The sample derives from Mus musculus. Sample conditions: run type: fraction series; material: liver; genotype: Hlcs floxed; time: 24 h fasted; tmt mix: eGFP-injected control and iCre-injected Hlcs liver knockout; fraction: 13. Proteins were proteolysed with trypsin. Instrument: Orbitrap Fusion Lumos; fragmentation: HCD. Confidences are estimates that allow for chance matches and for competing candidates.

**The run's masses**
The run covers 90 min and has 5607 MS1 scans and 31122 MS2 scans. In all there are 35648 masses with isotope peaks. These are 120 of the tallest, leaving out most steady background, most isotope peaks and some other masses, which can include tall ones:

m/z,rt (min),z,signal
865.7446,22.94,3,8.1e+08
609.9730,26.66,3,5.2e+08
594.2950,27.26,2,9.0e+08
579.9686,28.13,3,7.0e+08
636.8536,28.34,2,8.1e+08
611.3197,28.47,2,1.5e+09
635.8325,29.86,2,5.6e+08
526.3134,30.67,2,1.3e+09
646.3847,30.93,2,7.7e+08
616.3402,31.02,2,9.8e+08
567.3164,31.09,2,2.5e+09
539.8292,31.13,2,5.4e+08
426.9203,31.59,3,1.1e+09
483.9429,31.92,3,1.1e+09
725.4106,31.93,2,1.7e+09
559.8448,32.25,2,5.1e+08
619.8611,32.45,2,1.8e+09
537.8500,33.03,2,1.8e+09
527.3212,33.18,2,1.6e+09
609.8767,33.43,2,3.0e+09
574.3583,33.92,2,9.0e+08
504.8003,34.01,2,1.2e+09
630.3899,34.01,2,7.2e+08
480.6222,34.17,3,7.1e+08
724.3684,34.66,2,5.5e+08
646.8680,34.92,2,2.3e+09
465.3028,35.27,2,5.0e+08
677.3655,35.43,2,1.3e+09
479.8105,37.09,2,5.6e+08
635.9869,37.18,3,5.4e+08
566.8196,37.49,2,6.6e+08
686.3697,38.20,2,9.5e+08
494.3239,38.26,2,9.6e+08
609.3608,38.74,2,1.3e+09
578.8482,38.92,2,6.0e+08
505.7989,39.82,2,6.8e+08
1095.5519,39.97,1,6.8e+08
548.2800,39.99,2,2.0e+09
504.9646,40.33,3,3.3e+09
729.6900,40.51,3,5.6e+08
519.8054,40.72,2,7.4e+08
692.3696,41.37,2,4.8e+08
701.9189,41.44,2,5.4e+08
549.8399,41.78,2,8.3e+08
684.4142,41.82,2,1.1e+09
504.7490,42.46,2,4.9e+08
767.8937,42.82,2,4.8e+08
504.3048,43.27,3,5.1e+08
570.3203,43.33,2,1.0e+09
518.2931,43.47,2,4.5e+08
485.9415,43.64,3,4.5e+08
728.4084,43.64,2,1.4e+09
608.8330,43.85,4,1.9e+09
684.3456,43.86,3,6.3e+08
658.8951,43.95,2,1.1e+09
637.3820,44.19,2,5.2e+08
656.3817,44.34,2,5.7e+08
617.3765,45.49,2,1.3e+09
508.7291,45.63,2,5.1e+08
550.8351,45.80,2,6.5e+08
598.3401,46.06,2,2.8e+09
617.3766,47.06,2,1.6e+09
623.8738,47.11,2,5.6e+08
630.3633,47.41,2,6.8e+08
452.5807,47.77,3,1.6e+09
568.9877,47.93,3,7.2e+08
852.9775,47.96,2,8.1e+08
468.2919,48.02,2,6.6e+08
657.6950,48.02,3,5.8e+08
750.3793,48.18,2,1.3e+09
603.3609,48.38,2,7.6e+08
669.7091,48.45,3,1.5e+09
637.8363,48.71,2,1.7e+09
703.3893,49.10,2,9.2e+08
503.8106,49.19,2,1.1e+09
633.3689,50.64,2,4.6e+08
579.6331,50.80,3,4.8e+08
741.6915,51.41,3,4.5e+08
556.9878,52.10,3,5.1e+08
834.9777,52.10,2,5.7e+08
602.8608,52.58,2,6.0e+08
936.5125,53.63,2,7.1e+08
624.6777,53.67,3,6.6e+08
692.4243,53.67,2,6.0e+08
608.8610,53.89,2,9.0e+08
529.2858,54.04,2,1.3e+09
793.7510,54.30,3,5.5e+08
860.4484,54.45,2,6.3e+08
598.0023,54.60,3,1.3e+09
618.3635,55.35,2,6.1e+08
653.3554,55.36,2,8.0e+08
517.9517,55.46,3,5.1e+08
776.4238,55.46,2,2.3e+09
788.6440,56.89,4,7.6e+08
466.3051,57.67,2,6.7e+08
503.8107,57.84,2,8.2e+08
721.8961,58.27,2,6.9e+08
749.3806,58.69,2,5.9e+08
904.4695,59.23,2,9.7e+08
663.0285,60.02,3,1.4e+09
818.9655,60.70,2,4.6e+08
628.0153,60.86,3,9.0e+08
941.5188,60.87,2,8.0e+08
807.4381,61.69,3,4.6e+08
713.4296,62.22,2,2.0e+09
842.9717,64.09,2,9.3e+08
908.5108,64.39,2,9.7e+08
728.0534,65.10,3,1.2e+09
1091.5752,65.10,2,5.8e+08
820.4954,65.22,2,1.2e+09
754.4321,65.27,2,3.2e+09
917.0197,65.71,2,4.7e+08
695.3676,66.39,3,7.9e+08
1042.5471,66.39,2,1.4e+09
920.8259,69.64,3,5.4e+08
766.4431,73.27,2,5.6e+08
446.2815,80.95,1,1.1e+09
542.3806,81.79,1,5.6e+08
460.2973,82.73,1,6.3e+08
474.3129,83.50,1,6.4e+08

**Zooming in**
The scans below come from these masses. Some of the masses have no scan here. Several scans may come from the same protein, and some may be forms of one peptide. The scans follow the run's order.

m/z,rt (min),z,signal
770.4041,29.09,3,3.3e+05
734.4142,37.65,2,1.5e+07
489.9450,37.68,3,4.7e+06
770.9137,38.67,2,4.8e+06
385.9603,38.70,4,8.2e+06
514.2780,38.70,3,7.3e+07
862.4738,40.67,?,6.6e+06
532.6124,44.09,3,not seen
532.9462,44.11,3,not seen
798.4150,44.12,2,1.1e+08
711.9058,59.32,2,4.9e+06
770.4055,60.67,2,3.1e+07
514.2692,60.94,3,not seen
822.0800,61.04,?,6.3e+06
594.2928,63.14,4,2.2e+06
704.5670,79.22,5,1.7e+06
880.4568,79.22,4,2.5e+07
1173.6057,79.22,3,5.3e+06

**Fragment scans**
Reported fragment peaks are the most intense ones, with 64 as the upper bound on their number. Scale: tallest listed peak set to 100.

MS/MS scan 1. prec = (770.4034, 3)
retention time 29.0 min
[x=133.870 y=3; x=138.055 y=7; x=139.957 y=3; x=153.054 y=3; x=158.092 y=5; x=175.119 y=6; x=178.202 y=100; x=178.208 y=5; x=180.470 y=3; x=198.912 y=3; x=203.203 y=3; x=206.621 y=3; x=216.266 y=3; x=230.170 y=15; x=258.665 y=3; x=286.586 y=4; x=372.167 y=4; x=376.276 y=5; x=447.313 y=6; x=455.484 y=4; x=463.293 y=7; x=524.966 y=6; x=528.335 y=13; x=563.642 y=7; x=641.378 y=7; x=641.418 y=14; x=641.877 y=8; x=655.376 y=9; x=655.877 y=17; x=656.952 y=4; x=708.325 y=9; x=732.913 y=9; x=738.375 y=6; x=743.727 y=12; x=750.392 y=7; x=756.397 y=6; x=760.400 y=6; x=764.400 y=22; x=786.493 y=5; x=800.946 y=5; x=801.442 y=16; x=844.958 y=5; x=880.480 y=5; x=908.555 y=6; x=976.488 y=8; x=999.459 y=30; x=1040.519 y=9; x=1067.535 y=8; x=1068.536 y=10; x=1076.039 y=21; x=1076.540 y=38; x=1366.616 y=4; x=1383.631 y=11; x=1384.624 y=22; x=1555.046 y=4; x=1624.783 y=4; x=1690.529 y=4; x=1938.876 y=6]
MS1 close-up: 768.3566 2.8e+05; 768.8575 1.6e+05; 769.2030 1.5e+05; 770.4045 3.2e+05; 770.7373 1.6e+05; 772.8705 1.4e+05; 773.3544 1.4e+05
Match: (+229.16)-GAGLLQRPGTEPGHSAGSSGSR selected as M+1 85%
Fragment assignments:
- y1+, 175.12
- y8+, 708.33
- y11+, 999.46
- y15+, 1383.63
- b4+, 528.34
- b5+, 641.42
- b7++, 463.29
- b11++, 655.38
- b14++, 800.95
- b21++, 1067.54
- y1-NH3+, 158.09
- b7-NH3+, 908.56
- p-NH3+++, 764.40
- intact tag, 230.17
- b11++ M+1, 655.88
- b14++ M+1, 801.44
- y15+ M+1, 1384.62

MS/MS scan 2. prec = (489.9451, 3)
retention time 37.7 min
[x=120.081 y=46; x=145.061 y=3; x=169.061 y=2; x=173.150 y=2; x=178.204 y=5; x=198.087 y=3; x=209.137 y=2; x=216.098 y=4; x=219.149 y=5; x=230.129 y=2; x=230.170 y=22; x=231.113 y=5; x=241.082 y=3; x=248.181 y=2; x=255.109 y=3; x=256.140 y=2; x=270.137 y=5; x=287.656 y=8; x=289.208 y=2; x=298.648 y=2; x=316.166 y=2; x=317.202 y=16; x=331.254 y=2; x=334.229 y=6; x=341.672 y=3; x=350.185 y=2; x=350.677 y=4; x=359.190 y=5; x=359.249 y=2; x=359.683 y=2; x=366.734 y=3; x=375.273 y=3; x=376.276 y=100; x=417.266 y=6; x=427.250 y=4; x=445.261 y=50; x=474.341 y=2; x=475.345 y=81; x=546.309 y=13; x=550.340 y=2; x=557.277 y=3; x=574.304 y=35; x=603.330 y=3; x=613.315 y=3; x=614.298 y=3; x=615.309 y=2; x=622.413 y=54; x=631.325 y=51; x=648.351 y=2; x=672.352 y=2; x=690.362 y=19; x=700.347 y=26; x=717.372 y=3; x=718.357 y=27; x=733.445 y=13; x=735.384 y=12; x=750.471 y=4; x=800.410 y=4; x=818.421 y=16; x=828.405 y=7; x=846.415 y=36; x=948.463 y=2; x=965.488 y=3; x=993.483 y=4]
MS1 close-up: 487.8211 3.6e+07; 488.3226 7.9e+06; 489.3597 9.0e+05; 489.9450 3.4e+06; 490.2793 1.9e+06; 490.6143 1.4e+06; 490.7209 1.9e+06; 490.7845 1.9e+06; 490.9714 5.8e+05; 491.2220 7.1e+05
Match: (+229.16)-SQEGSQFVK(+229.16) 99%
Fragment assignments:
- y1+, 376.28
- y2+, 475.35
- y3+, 622.41
- y4+, 750.47
- b1+, 317.20
- b2+, 445.26
- b3+, 574.30
- b4+, 631.33
- b5+, 718.36
- b6+, 846.42
- b7+, 993.48
- y1-NH3+, 359.25
- y4-NH3+, 733.45
- b2-H2O+, 427.25
- b3-NH3+, 557.28
- b4-H2O+, 613.32
- b4-NH3+, 614.30
- b5-H2O+, 700.35
- b6-H2O+, 828.41
- a1+, 289.21
- a2+, 417.27
- a3+, 546.31
- a4+, 603.33
- a5+, 690.36
- a6+, 818.42
- a7+, 965.49
- internal-GS, 145.06
- internal-SQ-H2O, 198.09
- internal-SQ, 216.10
- immonium F, 120.08
- intact tag, 230.17

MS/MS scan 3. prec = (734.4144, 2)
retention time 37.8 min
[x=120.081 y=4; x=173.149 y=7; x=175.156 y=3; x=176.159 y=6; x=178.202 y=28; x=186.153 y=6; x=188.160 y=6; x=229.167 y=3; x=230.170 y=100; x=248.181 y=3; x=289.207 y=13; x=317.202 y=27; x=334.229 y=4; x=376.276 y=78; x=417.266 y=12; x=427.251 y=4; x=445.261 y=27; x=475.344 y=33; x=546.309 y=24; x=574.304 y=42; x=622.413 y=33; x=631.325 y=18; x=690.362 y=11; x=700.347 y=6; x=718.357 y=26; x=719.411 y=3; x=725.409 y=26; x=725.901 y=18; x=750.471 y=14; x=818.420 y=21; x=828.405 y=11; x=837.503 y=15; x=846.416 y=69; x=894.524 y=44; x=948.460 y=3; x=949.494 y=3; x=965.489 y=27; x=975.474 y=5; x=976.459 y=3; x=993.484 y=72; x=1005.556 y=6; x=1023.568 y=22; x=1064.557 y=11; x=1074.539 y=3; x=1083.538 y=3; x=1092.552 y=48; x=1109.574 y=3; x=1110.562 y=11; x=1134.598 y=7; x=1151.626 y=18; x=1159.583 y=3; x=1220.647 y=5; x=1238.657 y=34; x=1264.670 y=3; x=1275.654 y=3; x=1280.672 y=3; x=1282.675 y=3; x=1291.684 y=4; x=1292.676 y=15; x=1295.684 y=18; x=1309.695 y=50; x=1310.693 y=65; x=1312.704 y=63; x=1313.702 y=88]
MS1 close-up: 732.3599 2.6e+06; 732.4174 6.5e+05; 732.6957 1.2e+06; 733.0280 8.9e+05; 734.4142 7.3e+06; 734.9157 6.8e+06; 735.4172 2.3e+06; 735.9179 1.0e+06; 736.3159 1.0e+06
Same neutral mass as scan 2, at another charge and at about the same time. The peaks in common include scan 2's b4+, b5+, b6+, b7+, y1+, y2+, y3+ and y4+.
Match: (+229.16)-SQEGSQFVK(+229.16) 99%
Fragment assignments:
- y1+, 376.28
- y2+, 475.34
- y3+, 622.41
- y4+, 750.47
- y5+, 837.50
- y6+, 894.52
- y7+, 1023.57
- y8+, 1151.63
- b1+, 317.20
- b2+, 445.26
- b3+, 574.30
- b4+, 631.33
- b5+, 718.36
- b6+, 846.42
- b7+, 993.48
- b8+, 1092.55
- y7-H2O+, 1005.56
- y8-NH3+, 1134.60
- b2-H2O+, 427.25
- b5-H2O+, 700.35
- b6-H2O+, 828.41
- b7-H2O+, 975.47
- b7-NH3+, 976.46
- b8-H2O+, 1074.54
- a1+, 289.21
- a2+, 417.27
- a3+, 546.31
- a5+, 690.36
- a6+, 818.42
- a7+, 965.49
- a8+, 1064.56
- p-H2O++, 725.41
- p-NH3++, 725.90
- immonium F, 120.08
- intact tag, 230.17

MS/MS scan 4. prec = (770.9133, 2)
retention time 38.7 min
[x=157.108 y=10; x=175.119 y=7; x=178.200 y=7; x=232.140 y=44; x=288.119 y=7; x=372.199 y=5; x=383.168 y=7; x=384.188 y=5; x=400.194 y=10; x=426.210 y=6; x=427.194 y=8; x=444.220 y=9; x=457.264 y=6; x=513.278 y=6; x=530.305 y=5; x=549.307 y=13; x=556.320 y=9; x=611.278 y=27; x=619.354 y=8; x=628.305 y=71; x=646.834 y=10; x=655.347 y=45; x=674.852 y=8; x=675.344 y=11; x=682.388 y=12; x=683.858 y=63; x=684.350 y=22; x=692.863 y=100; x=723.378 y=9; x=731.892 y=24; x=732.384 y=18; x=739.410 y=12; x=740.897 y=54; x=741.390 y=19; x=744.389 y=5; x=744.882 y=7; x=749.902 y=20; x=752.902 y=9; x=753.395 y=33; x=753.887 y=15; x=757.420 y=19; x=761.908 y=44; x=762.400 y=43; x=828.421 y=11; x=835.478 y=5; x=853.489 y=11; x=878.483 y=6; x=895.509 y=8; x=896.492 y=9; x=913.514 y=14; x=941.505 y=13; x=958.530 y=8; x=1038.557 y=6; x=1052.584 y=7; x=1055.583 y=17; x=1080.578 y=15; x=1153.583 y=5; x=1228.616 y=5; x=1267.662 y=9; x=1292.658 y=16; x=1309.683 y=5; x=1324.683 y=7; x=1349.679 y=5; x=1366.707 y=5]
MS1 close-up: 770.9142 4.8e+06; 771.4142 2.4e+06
Match: RGGELDISLRPDGR 99%
Fragment assignments:
- y1+, 175.12
- y2+, 232.14
- y4+, 444.22
- y8+, 913.51
- y8++, 457.26
- y13++, 692.86
- b4+, 400.19
- b5+, 513.28
- b6+, 628.31
- b7+, 741.39
- b8+, 828.42
- b9+, 941.51
- b10++, 549.31
- b12+, 1309.68
- b12++, 655.35
- b13+, 1366.71
- b13++, 683.86
- y1-H2O+, 157.11
- y4-H2O+, 426.21
- y4-NH3+, 427.19
- y8-H2O+, 895.51
- y8-NH3+, 896.49
- y13-NH3++, 684.35
- b4-NH3+, 383.17
- b6-NH3+, 611.28
- b7-H2O+, 723.38
- b10-NH3+, 1080.58
- b12-NH3+, 1292.66
- b12-NH3++, 646.83
- b13-NH3+, 1349.68
- b13-H2O++, 674.85
- b13-NH3++, 675.34
- a4+, 372.20
- p-H2O++, 761.91
- p-NH3++, 762.40

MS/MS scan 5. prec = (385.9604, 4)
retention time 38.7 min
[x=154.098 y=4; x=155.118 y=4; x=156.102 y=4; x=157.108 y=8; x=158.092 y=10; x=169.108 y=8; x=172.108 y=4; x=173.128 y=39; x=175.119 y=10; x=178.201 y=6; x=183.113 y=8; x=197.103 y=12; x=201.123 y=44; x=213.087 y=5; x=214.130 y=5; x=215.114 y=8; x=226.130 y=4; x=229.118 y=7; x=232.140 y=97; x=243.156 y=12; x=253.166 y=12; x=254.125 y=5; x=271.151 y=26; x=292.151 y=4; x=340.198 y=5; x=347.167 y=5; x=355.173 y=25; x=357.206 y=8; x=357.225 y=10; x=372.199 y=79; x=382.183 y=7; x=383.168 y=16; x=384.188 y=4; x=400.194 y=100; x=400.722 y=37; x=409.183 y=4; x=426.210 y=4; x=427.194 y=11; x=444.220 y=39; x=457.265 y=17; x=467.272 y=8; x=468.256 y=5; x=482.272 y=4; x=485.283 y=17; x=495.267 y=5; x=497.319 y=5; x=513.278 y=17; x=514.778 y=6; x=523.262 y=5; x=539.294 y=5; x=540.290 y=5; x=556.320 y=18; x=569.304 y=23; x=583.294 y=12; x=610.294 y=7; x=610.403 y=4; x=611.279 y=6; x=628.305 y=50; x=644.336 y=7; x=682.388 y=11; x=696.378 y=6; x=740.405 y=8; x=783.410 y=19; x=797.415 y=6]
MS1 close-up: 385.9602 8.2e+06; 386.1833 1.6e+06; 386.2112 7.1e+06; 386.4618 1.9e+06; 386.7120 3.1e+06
The same neutral mass as scan 4, in a different charge state and at about the same time. Shared peaks include scan 4's b4+, b5+, b6+, y1+, y2+, y4+ and y8++.
Match: RGGELDISLRPDGR 99%
Fragment assignments:
- y1+, 175.12
- y2+, 232.14
- y3+, 347.17
- y4+, 444.22
- y6++, 357.21
- y7++, 400.72
- y8++, 457.27
- y9++, 514.78
- b2+, 214.13
- b3+, 271.15
- b4+, 400.19
- b5+, 513.28
- b6+, 628.31
- y1-H2O+, 157.11
- y1-NH3+, 158.09
- y2-NH3+, 215.11
- y4-H2O+, 426.21
- y4-NH3+, 427.19
- y5-NH3+, 583.29
- y5-NH3++, 292.15
- y6-NH3+, 696.38
- y7-NH3+, 783.41
- b2-NH3+, 197.10
- b3-NH3+, 254.13
- b4-H2O+, 382.18
- b4-NH3+, 383.17
- b5-H2O+, 495.27
- b6-H2O+, 610.29
- b6-NH3+, 611.28
- a3+, 243.16
- a4+, 372.20
- a5+, 485.28
- internal-IS-CO, 173.13
- internal-IS-H2O, 183.11
- internal-IS, 201.12
- internal-PD, 213.09
- internal-LD, 229.12
- internal-SLR, 357.23
- internal-LRPD, 482.27

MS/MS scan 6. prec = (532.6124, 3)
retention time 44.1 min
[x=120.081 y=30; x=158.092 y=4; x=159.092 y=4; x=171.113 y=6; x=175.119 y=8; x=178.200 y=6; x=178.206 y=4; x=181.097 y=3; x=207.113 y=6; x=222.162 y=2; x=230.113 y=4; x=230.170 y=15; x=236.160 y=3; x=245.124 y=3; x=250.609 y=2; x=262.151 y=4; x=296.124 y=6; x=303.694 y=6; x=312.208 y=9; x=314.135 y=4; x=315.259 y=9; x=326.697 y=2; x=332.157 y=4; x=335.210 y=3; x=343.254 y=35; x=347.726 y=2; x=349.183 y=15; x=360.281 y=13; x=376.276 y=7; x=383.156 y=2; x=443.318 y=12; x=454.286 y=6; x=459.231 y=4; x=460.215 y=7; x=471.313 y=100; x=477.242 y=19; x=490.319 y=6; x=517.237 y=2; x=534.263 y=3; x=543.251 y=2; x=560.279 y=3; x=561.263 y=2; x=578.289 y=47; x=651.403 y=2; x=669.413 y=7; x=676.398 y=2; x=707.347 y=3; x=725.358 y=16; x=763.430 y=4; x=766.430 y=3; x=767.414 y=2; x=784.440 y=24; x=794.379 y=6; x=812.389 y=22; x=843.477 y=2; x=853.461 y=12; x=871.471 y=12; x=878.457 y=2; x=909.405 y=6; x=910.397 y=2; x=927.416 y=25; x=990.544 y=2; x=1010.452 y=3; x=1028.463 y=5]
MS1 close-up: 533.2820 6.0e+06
Match: (+229.16)-LQPTDSFTQSSR 99%
Fragment assignments:
- y1+, 175.12
- y2+, 262.15
- y3+, 349.18
- y4+, 477.24
- y5+, 578.29
- y6+, 725.36
- y7+, 812.39
- y8+, 927.42
- y9+, 1028.46
- b1+, 343.25
- b2+, 471.31
- b4+, 669.41
- b5+, 784.44
- b6+, 871.47
- y1-NH3+, 158.09
- y2-NH3+, 245.12
- y3-NH3+, 332.16
- y4-H2O+, 459.23
- y4-NH3+, 460.22
- y5-H2O+, 560.28
- y5-NH3+, 561.26
- y6-H2O+, 707.35
- y7-H2O+, 794.38
- y8-H2O+, 909.41
- y8-NH3+, 910.40
- y9-H2O+, 1010.45
- b2-NH3+, 454.29
- b4-H2O+, 651.40
- b5-H2O+, 766.43
- b5-NH3+, 767.41
- b6-H2O+, 853.46
- a1+, 315.26
- a2+, 443.32
- a6+, 843.48
- internal-TQ, 230.11
- internal-PTD-H2O, 296.12
- internal-PTD, 314.14
- immonium F, 120.08
- intact tag, 230.17

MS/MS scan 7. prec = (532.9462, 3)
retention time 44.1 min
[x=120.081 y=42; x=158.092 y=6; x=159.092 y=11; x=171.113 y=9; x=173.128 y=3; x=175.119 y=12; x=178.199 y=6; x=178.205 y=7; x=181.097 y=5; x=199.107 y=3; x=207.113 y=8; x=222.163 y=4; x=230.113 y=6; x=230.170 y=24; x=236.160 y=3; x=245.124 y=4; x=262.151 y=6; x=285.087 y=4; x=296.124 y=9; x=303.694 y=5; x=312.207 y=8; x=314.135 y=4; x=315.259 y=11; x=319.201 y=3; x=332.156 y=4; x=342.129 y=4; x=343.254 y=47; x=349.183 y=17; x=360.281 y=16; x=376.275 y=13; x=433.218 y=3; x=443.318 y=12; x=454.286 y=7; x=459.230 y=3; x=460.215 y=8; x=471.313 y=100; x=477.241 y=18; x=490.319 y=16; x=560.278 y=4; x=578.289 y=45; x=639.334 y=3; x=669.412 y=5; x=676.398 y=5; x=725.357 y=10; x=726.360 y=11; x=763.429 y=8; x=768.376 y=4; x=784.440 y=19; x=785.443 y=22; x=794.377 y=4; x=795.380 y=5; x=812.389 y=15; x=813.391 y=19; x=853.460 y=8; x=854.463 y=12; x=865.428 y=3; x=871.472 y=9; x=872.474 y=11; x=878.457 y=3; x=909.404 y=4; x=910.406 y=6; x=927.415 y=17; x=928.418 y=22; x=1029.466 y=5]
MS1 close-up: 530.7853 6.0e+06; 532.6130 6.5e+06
Match: (+229.16)-LQPTDSFTQSSR selected as M+1 99%
Fragment assignments:
- y1+, 175.12
- y2+, 262.15
- y3+, 349.18
- y4+, 477.24
- y5+, 578.29
- y6+, 725.36
- y7+, 812.39
- y8+, 927.42
- b1+, 343.25
- b2+, 471.31
- b4+, 669.41
- b5+, 784.44
- b6+, 871.47
- y1-NH3+, 158.09
- y2-NH3+, 245.12
- y3-NH3+, 332.16
- y4-H2O+, 459.23
- y4-NH3+, 460.22
- y5-H2O+, 560.28
- y7-H2O+, 794.38
- y8-H2O+, 909.40
- b2-NH3+, 454.29
- b6-H2O+, 853.46
- a1+, 315.26
- a2+, 443.32
- internal-PT-CO, 171.11
- internal-PT-H2O, 181.10
- internal-PT, 199.11
- internal-TQ, 230.11
- internal-PTD-H2O, 296.12
- internal-PTD, 314.14
- immonium F, 120.08
- intact tag, 230.17
- y6+ M+1, 726.36
- b5+ M+1, 785.44
- y7-H2O+ M+1, 795.38
- y7+ M+1, 813.39
- b6-H2O+ M+1, 854.46
- b6+ M+1, 872.47
- y8-H2O+ M+1, 910.41
- y8+ M+1, 928.42

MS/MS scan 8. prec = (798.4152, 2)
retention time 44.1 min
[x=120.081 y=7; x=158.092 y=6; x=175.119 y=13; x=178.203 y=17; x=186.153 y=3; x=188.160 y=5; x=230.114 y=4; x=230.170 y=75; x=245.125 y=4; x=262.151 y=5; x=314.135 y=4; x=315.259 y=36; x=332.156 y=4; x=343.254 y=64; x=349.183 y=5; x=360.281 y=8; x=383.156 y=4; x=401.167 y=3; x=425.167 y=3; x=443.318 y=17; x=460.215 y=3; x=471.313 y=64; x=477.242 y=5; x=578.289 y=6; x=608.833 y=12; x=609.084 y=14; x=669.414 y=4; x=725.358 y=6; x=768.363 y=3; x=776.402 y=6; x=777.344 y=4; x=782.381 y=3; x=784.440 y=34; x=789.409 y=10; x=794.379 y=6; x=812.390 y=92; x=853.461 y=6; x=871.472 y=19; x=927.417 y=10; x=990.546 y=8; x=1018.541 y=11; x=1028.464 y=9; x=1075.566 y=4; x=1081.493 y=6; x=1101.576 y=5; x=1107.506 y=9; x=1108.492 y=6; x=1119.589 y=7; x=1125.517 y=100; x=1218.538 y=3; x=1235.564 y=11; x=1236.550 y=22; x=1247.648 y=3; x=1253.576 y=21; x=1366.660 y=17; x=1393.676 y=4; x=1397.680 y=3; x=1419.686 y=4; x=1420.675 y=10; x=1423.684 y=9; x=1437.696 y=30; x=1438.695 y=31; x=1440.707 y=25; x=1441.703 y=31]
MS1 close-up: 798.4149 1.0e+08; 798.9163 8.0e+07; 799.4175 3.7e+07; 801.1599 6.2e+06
The same neutral mass as scan 6, at another charge and at about the same time. The peaks in common include scan 6's y2+, y3+, y4+, y5+, y6+, y7+, y8+ and y9+.
Match: (+229.16)-LQPTDSFTQSSR 99%
Fragment assignments:
- y1+, 175.12
- y2+, 262.15
- y3+, 349.18
- y4+, 477.24
- y5+, 578.29
- y6+, 725.36
- y7+, 812.39
- y8+, 927.42
- y9+, 1028.46
- y10+, 1125.52
- y11+, 1253.58
- b1+, 343.25
- b2+, 471.31
- b4+, 669.41
- b5+, 784.44
- b6+, 871.47
- b7+, 1018.54
- b8+, 1119.59
- b9+, 1247.65
- y1-NH3+, 158.09
- y2-NH3+, 245.13
- y3-NH3+, 332.16
- y4-NH3+, 460.22
- y7-H2O+, 794.38
- y10-H2O+, 1107.51
- y10-NH3+, 1108.49
- y11-H2O+, 1235.56
- y11-NH3+, 1236.55
- b6-H2O+, 853.46
- b8-H2O+, 1101.58
- a1+, 315.26
- a2+, 443.32
- a7+, 990.55
- p-H2O++, 789.41
- internal-TQ, 230.11
- internal-PTD, 314.14
- internal-PTDS, 401.17
- immonium F, 120.08
- intact tag, 230.17

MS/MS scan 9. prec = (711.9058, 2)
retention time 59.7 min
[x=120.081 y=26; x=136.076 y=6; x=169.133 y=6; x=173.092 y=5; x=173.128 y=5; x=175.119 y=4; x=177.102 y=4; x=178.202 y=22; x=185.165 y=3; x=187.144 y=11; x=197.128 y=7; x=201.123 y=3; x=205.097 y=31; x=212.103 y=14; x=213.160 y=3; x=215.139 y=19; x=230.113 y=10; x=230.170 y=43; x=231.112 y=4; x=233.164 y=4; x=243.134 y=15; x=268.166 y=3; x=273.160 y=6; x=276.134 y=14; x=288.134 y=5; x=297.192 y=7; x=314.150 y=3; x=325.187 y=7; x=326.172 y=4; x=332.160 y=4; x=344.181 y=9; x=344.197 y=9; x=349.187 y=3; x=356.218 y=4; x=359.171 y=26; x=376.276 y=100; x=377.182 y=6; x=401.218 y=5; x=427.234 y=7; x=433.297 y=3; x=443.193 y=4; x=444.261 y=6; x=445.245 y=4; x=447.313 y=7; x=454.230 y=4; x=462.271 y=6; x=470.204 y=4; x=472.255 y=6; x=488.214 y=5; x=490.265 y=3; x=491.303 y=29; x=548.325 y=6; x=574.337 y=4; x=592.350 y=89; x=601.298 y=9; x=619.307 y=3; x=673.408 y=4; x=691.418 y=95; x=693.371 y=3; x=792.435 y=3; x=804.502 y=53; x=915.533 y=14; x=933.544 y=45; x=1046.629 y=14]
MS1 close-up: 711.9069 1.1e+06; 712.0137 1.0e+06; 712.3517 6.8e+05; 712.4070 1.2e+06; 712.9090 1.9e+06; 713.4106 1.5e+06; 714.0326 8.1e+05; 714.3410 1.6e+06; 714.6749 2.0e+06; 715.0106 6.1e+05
Match: FGATLEIVTDK(+229.16) 99%
Fragment assignments:
- y1+, 376.28
- y2+, 491.30
- y3+, 592.35
- y4+, 691.42
- y5+, 804.50
- y6+, 933.54
- y7+, 1046.63
- y8++, 574.34
- b2+, 205.10
- b3+, 276.13
- b4+, 377.18
- b5+, 490.27
- b6+, 619.31
- y4-H2O+, 673.41
- y6-H2O+, 915.53
- b4-H2O+, 359.17
- b5-H2O+, 472.26
- b6-H2O+, 601.30
- a2+, 177.10
- a4+, 349.19
- a5+, 462.27
- internal-AT, 173.09
- internal-VT-CO, 173.13
- internal-IV-CO, 185.17
- internal-TL-CO, 187.14
- internal-TL-H2O, 197.13
- internal-VT, 201.12
- internal-GAT-H2O, 212.10
- internal-IV, 213.16
- internal-TL, 215.14
- internal-GAT, 230.11
- internal-LE, 243.13
- internal-TLE-H2O, 326.17
- internal-TLE, 344.18
- internal-LEI, 356.22
- immonium F, 120.08
- intact tag, 230.17

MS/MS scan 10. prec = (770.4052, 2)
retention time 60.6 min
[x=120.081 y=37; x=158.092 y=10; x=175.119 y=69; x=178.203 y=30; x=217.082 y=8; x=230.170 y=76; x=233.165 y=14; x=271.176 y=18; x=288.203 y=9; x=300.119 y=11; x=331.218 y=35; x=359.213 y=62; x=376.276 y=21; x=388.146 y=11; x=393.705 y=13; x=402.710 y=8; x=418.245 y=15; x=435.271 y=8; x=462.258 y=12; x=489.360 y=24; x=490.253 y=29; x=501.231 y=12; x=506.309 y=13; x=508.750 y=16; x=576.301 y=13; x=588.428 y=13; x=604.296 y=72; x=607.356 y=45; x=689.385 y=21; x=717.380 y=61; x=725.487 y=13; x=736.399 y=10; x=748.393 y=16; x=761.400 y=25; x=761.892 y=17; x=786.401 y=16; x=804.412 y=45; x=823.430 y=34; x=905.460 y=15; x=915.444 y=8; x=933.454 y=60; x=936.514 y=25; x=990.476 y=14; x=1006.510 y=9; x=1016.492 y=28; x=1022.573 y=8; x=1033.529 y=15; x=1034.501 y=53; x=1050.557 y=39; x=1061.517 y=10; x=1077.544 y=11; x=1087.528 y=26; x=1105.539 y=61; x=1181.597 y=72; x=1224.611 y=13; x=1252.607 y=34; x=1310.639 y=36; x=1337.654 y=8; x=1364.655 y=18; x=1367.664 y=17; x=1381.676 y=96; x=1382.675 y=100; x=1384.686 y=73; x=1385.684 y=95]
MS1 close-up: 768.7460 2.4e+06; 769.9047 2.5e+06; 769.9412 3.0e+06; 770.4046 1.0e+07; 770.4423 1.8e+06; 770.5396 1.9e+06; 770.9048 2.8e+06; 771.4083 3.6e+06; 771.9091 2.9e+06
Match: (+229.16)-EMNLSETAFIR 99%
Fragment assignments:
- y1+, 175.12
- y2+, 288.20
- y3+, 435.27
- y4+, 506.31
- y5+, 607.36
- y6+, 736.40
- y7+, 823.43
- y8+, 936.51
- y9+, 1050.56
- y10+, 1181.60
- b1+, 359.21
- b2+, 490.25
- b3+, 604.30
- b4+, 717.38
- b5+, 804.41
- b6+, 933.45
- b7+, 1034.50
- b8+, 1105.54
- b9+, 1252.61
- y1-NH3+, 158.09
- y2-NH3+, 271.18
- y3-NH3+, 418.25
- y9-NH3+, 1033.53
- b5-H2O+, 786.40
- b6-H2O+, 915.44
- b7-H2O+, 1016.49
- b8-H2O+, 1087.53
- a1+, 331.22
- a2+, 462.26
- a3+, 576.30
- a4+, 689.39
- a6+, 905.46
- a7+, 1006.51
- a8+, 1077.54
- a9+, 1224.61
- p-H2O++, 761.40
- p-NH3++, 761.89
- internal-SE, 217.08
- immonium F, 120.08
- intact tag, 230.17

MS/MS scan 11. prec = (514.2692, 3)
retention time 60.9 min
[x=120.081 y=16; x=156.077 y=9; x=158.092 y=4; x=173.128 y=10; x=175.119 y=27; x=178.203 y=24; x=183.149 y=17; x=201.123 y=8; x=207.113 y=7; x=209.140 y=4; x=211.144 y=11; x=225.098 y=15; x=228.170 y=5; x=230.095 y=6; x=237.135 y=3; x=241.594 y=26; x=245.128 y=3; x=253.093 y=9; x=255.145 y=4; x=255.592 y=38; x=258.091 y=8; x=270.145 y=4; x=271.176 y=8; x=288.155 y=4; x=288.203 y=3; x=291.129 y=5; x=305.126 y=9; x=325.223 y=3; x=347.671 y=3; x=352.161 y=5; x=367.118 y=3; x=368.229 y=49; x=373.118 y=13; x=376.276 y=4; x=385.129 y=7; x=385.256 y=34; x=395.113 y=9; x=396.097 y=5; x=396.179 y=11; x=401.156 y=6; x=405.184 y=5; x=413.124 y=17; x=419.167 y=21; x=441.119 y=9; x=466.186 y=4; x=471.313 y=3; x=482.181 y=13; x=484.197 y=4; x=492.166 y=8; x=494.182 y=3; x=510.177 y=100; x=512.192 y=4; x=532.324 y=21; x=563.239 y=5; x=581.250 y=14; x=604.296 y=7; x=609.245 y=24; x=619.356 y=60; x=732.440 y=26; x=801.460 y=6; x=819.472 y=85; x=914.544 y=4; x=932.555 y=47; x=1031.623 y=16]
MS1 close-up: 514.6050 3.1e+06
Match: no reliable match

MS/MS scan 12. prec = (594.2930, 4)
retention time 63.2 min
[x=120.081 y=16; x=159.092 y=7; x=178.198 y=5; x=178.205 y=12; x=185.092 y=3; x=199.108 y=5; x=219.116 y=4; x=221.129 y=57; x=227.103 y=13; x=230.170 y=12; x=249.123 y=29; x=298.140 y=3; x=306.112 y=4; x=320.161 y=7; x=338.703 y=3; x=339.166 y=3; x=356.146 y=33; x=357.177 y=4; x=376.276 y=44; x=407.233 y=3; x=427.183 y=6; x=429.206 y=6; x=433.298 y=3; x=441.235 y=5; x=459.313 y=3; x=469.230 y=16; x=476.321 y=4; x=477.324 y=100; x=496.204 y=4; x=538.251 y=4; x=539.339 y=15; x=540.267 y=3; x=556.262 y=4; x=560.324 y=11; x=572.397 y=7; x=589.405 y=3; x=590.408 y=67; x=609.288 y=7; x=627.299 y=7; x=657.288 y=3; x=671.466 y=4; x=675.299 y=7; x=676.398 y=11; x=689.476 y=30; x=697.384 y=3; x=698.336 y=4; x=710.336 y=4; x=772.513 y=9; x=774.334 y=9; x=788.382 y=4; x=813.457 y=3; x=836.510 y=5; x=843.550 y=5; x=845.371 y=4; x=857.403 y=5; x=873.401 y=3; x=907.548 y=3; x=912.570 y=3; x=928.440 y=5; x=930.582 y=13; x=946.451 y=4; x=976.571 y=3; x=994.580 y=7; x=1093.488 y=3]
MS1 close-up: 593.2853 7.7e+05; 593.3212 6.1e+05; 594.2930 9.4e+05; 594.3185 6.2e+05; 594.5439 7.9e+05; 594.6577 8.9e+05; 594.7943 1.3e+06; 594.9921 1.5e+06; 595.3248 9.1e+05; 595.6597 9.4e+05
Match: QEVPSWLENMAFEHHYK(+229.16) 80%
Fragment assignments:
- y1+, 376.28
- y2+, 539.34
- y3+, 676.40
- y3++, 338.70
- y4+, 813.46
- y4++, 407.23
- y9+++, 469.23
- b3+, 357.18
- b3-H2O+, 339.17
- immonium F, 120.08
- immonium W, 159.09
- intact tag, 230.17

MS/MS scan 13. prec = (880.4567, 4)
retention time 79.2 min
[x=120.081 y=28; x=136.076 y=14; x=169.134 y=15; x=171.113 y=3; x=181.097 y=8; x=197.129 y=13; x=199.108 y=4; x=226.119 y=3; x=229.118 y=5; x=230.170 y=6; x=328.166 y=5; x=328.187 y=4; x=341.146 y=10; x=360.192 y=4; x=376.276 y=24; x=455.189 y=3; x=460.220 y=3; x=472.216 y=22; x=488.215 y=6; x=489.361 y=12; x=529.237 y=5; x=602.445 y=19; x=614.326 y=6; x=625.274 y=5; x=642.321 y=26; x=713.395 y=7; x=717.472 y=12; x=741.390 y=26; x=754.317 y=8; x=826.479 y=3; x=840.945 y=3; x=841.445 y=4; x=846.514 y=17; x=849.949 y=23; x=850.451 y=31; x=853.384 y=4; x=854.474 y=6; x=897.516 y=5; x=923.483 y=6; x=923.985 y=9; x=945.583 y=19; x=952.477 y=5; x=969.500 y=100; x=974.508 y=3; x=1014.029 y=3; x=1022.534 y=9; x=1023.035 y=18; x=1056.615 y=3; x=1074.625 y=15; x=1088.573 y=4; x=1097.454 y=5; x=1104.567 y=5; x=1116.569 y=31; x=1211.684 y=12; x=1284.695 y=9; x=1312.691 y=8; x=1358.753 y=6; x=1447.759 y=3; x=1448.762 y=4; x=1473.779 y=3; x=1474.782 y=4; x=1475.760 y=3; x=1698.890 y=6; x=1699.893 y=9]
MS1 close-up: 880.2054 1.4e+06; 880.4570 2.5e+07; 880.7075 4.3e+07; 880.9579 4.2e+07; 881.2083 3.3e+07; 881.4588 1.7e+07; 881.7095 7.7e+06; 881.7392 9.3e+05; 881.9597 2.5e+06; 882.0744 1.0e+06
Match: RAEDGIVLDFPVYPTFPQDFHEVEDLIK(+229.16) 99%
Fragment assignments:
- y1+, 376.28
- y2+, 489.36
- y3+, 602.45
- y4+, 717.47
- y5+, 846.51
- y6+, 945.58
- y7+, 1074.63
- y8+, 1211.68
- y9+, 1358.75
- y10+, 1473.78
- y12+, 1698.89
- y12++, 849.95
- y13++, 923.48
- y15++, 1022.53
- b4+, 472.22
- b5+, 529.24
- b6+, 642.32
- b7+, 741.39
- b8+, 854.47
- b9+, 969.50
- b10+, 1116.57
- b12+, 1312.69
- b13+, 1475.76
- y7-H2O+, 1056.62
- y12-H2O++, 840.95
- y15-NH3++, 1014.03
- b4-NH3+, 455.19
- b9-NH3+, 952.48
- a6+, 614.33
- a7+, 713.40
- a8+, 826.48
- a10+, 1088.57
- a12+, 1284.70
- a13+, 1447.76
- internal-PV-CO, 169.13
- internal-GI, 171.11
- internal-PT-H2O, 181.10
- internal-PV, 197.13
- internal-PT, 199.11
- internal-PQ, 226.12
- internal-LD, 229.12
- internal-VLD, 328.19
- internal-PQD, 341.15
- internal-PVY, 360.19
- internal-FPQD, 488.22
- internal-PQDFH, 625.27
- internal-PQDFHE, 754.32
- immonium F, 120.08
- immonium Y, 136.08
- intact tag, 230.17
- y12-H2O++ M+1, 841.45
- y12++ M+1, 850.45
- y13++ M+1, 923.99
- y15++ M+1, 1023.04
- a13+ M+1, 1448.76
- y10+ M+1, 1474.78
- y12+ M+1, 1699.89

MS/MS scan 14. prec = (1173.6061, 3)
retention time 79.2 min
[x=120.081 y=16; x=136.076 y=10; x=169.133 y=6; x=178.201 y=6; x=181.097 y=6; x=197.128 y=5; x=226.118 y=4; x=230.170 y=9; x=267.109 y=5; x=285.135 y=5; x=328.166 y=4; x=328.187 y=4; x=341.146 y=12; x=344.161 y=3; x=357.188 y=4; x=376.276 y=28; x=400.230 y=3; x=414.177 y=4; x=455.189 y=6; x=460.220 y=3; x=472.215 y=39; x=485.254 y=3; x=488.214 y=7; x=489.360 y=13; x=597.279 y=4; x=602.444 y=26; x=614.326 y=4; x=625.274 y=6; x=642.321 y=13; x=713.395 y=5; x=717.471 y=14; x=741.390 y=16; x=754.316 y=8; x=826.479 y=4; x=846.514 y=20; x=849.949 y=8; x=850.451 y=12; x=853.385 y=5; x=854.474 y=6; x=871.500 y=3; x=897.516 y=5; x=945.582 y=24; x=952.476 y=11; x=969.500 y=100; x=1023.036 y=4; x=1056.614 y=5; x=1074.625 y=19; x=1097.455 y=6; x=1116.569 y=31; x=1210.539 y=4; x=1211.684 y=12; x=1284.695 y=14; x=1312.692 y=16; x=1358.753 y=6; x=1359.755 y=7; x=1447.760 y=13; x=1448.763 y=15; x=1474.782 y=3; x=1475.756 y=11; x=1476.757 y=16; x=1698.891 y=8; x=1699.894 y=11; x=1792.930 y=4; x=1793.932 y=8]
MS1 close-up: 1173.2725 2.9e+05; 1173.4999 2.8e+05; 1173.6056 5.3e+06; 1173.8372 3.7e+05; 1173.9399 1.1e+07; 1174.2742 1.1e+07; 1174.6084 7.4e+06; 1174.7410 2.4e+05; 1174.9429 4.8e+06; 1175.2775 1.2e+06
Same neutral mass as scan 13, at another charge and at about the same time. The peaks in common include scan 13's y4+, y5+, y6+, y7+, y8+, y9+, y12+ and y12++.
Match: RAEDGIVLDFPVYPTFPQDFHEVEDLIK(+229.16) 99%
Fragment assignments:
- y1+, 376.28
- y2+, 489.36
- y3+, 602.44
- y4+, 717.47
- y5+, 846.51
- y6+, 945.58
- y7+, 1074.63
- y8+, 1211.68
- y9+, 1358.75
- y12+, 1698.89
- y12++, 849.95
- b3+, 357.19
- b4+, 472.22
- b6+, 642.32
- b7+, 741.39
- b8+, 854.47
- b9+, 969.50
- b9++, 485.25
- b10+, 1116.57
- b12+, 1312.69
- b13+, 1475.76
- y7-H2O+, 1056.61
- b4-NH3+, 455.19
- b9-NH3+, 952.48
- a6+, 614.33
- a7+, 713.40
- a8+, 826.48
- a12+, 1284.70
- a13+, 1447.76
- internal-PV-CO, 169.13
- internal-PV, 197.13
- internal-PQ, 226.12
- internal-HE, 267.11
- internal-FH, 285.14
- internal-VLD, 328.19
- internal-PQD, 341.15
- internal-FHE, 414.18
- internal-FPQD, 488.21
- internal-PQDFH, 625.27
- internal-PQDFHE, 754.32
- immonium F, 120.08
- immonium Y, 136.08
- intact tag, 230.17
- y12++ M+1, 850.45
- y9+ M+1, 1359.76
- a13+ M+1, 1448.76
- b13+ M+1, 1476.76
- y12+ M+1, 1699.89

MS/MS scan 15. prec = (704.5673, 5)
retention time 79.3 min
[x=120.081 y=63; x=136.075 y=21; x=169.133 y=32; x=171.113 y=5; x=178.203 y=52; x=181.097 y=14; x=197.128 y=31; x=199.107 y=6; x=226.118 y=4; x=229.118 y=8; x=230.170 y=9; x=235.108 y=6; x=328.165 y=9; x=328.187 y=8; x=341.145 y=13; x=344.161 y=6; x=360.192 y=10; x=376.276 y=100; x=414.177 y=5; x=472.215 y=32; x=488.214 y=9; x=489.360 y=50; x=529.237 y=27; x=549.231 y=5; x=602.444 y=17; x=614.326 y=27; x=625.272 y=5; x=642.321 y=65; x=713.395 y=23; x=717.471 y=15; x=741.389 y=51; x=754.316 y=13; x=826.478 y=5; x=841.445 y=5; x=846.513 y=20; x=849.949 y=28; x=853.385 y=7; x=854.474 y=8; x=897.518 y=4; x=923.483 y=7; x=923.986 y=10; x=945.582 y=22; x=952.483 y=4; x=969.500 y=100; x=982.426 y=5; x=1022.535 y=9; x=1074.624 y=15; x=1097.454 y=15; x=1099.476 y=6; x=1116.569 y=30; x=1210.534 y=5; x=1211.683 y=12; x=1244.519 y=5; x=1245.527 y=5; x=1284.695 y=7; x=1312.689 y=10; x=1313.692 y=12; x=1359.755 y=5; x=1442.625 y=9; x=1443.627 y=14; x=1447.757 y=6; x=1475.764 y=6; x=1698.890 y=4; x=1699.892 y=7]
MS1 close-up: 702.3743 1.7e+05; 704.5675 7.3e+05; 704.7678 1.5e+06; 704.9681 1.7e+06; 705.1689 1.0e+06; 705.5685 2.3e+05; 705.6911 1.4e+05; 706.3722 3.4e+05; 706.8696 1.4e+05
Same neutral mass as scan 13, at another charge and at about the same time. The peaks in common include scan 13's y5+, y6+, y7+, y8+, y12+, y12++, y13++ and y15++.
Match: RAEDGIVLDFPVYPTFPQDFHEVEDLIK(+229.16) 99%
Fragment assignments:
- y1+, 376.28
- y2+, 489.36
- y3+, 602.44
- y4+, 717.47
- y5+, 846.51
- y6+, 945.58
- y7+, 1074.62
- y8+, 1211.68
- y12+, 1698.89
- y12++, 849.95
- y13++, 923.48
- y15++, 1022.54
- b4+, 472.22
- b5+, 529.24
- b6+, 642.32
- b7+, 741.39
- b8+, 854.47
- b9+, 969.50
- b10+, 1116.57
- b12+, 1312.69
- b13+, 1475.76
- a6+, 614.33
- a7+, 713.40
- a8+, 826.48
- a12+, 1284.70
- a13+, 1447.76
- internal-PV-CO, 169.13
- internal-GI, 171.11
- internal-PT-H2O, 181.10
- internal-PV, 197.13
- internal-PT, 199.11
- internal-PQ, 226.12
- internal-LD, 229.12
- internal-VLD, 328.19
- internal-PQD, 341.15
- internal-PVY, 360.19
- internal-FHE, 414.18
- internal-FPQD, 488.21
- internal-PQDFH, 625.27
- internal-PQDFHE, 754.32
- immonium F, 120.08
- immonium Y, 136.08
- intact tag, 230.17
- y13++ M+1, 923.99
- b12+ M+1, 1313.69
- y12+ M+1, 1699.89

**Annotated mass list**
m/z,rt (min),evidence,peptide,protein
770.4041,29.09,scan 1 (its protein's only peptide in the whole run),(+229.16)-GAGLLQRPGTEPGHSAGSSGSR selected as M+1,Gltpd2 (rests on one peptide)
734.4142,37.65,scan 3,(+229.16)-SQEGSQFVK(+229.16),Etf1
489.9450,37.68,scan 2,(+229.16)-SQEGSQFVK(+229.16),Etf1
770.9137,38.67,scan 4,RGGELDISLRPDGR,Pbld1
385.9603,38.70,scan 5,RGGELDISLRPDGR,Pbld1
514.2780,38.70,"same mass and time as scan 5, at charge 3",RGGELDISLRPDGR,Pbld1
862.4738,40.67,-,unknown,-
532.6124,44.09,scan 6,(+229.16)-LQPTDSFTQSSR,Pbld1
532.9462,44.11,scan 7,(+229.16)-LQPTDSFTQSSR selected as M+1,Pbld1
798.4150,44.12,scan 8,(+229.16)-LQPTDSFTQSSR,Pbld1
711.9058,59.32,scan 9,FGATLEIVTDK(+229.16),Etf1
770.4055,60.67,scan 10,(+229.16)-EMNLSETAFIR,Pbld1
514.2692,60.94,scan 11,unknown,-
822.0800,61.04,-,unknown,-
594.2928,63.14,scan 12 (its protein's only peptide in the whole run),QEVPSWLENMAFEHHYK(+229.16) (uncertain),"Ddx3x (or a close relative), if the peptide is right (rests on one peptide)"
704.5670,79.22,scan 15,RAEDGIVLDFPVYPTFPQDFHEVEDLIK(+229.16),Pbld1
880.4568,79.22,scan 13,RAEDGIVLDFPVYPTFPQDFHEVEDLIK(+229.16),Pbld1
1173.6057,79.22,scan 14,RAEDGIVLDFPVYPTFPQDFHEVEDLIK(+229.16),Pbld1

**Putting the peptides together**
- Scans 2, 3 and 9: 2 peptides of Eukaryotic peptide chain release factor subunit 1 (Etf1, Q8BWY3). These scans cover residues 385-404 of its 437 residues.
- Scans 4, 5, 6, 7, 8, 10, 13, 14 and 15: 4 peptides of Phenazine biosynthesis-like domain-containing protein 1 (Pbld1, Q9DCG6). These scans cover residues 41-51, 53-64, 114-141 and 258-271 of its 288 residues.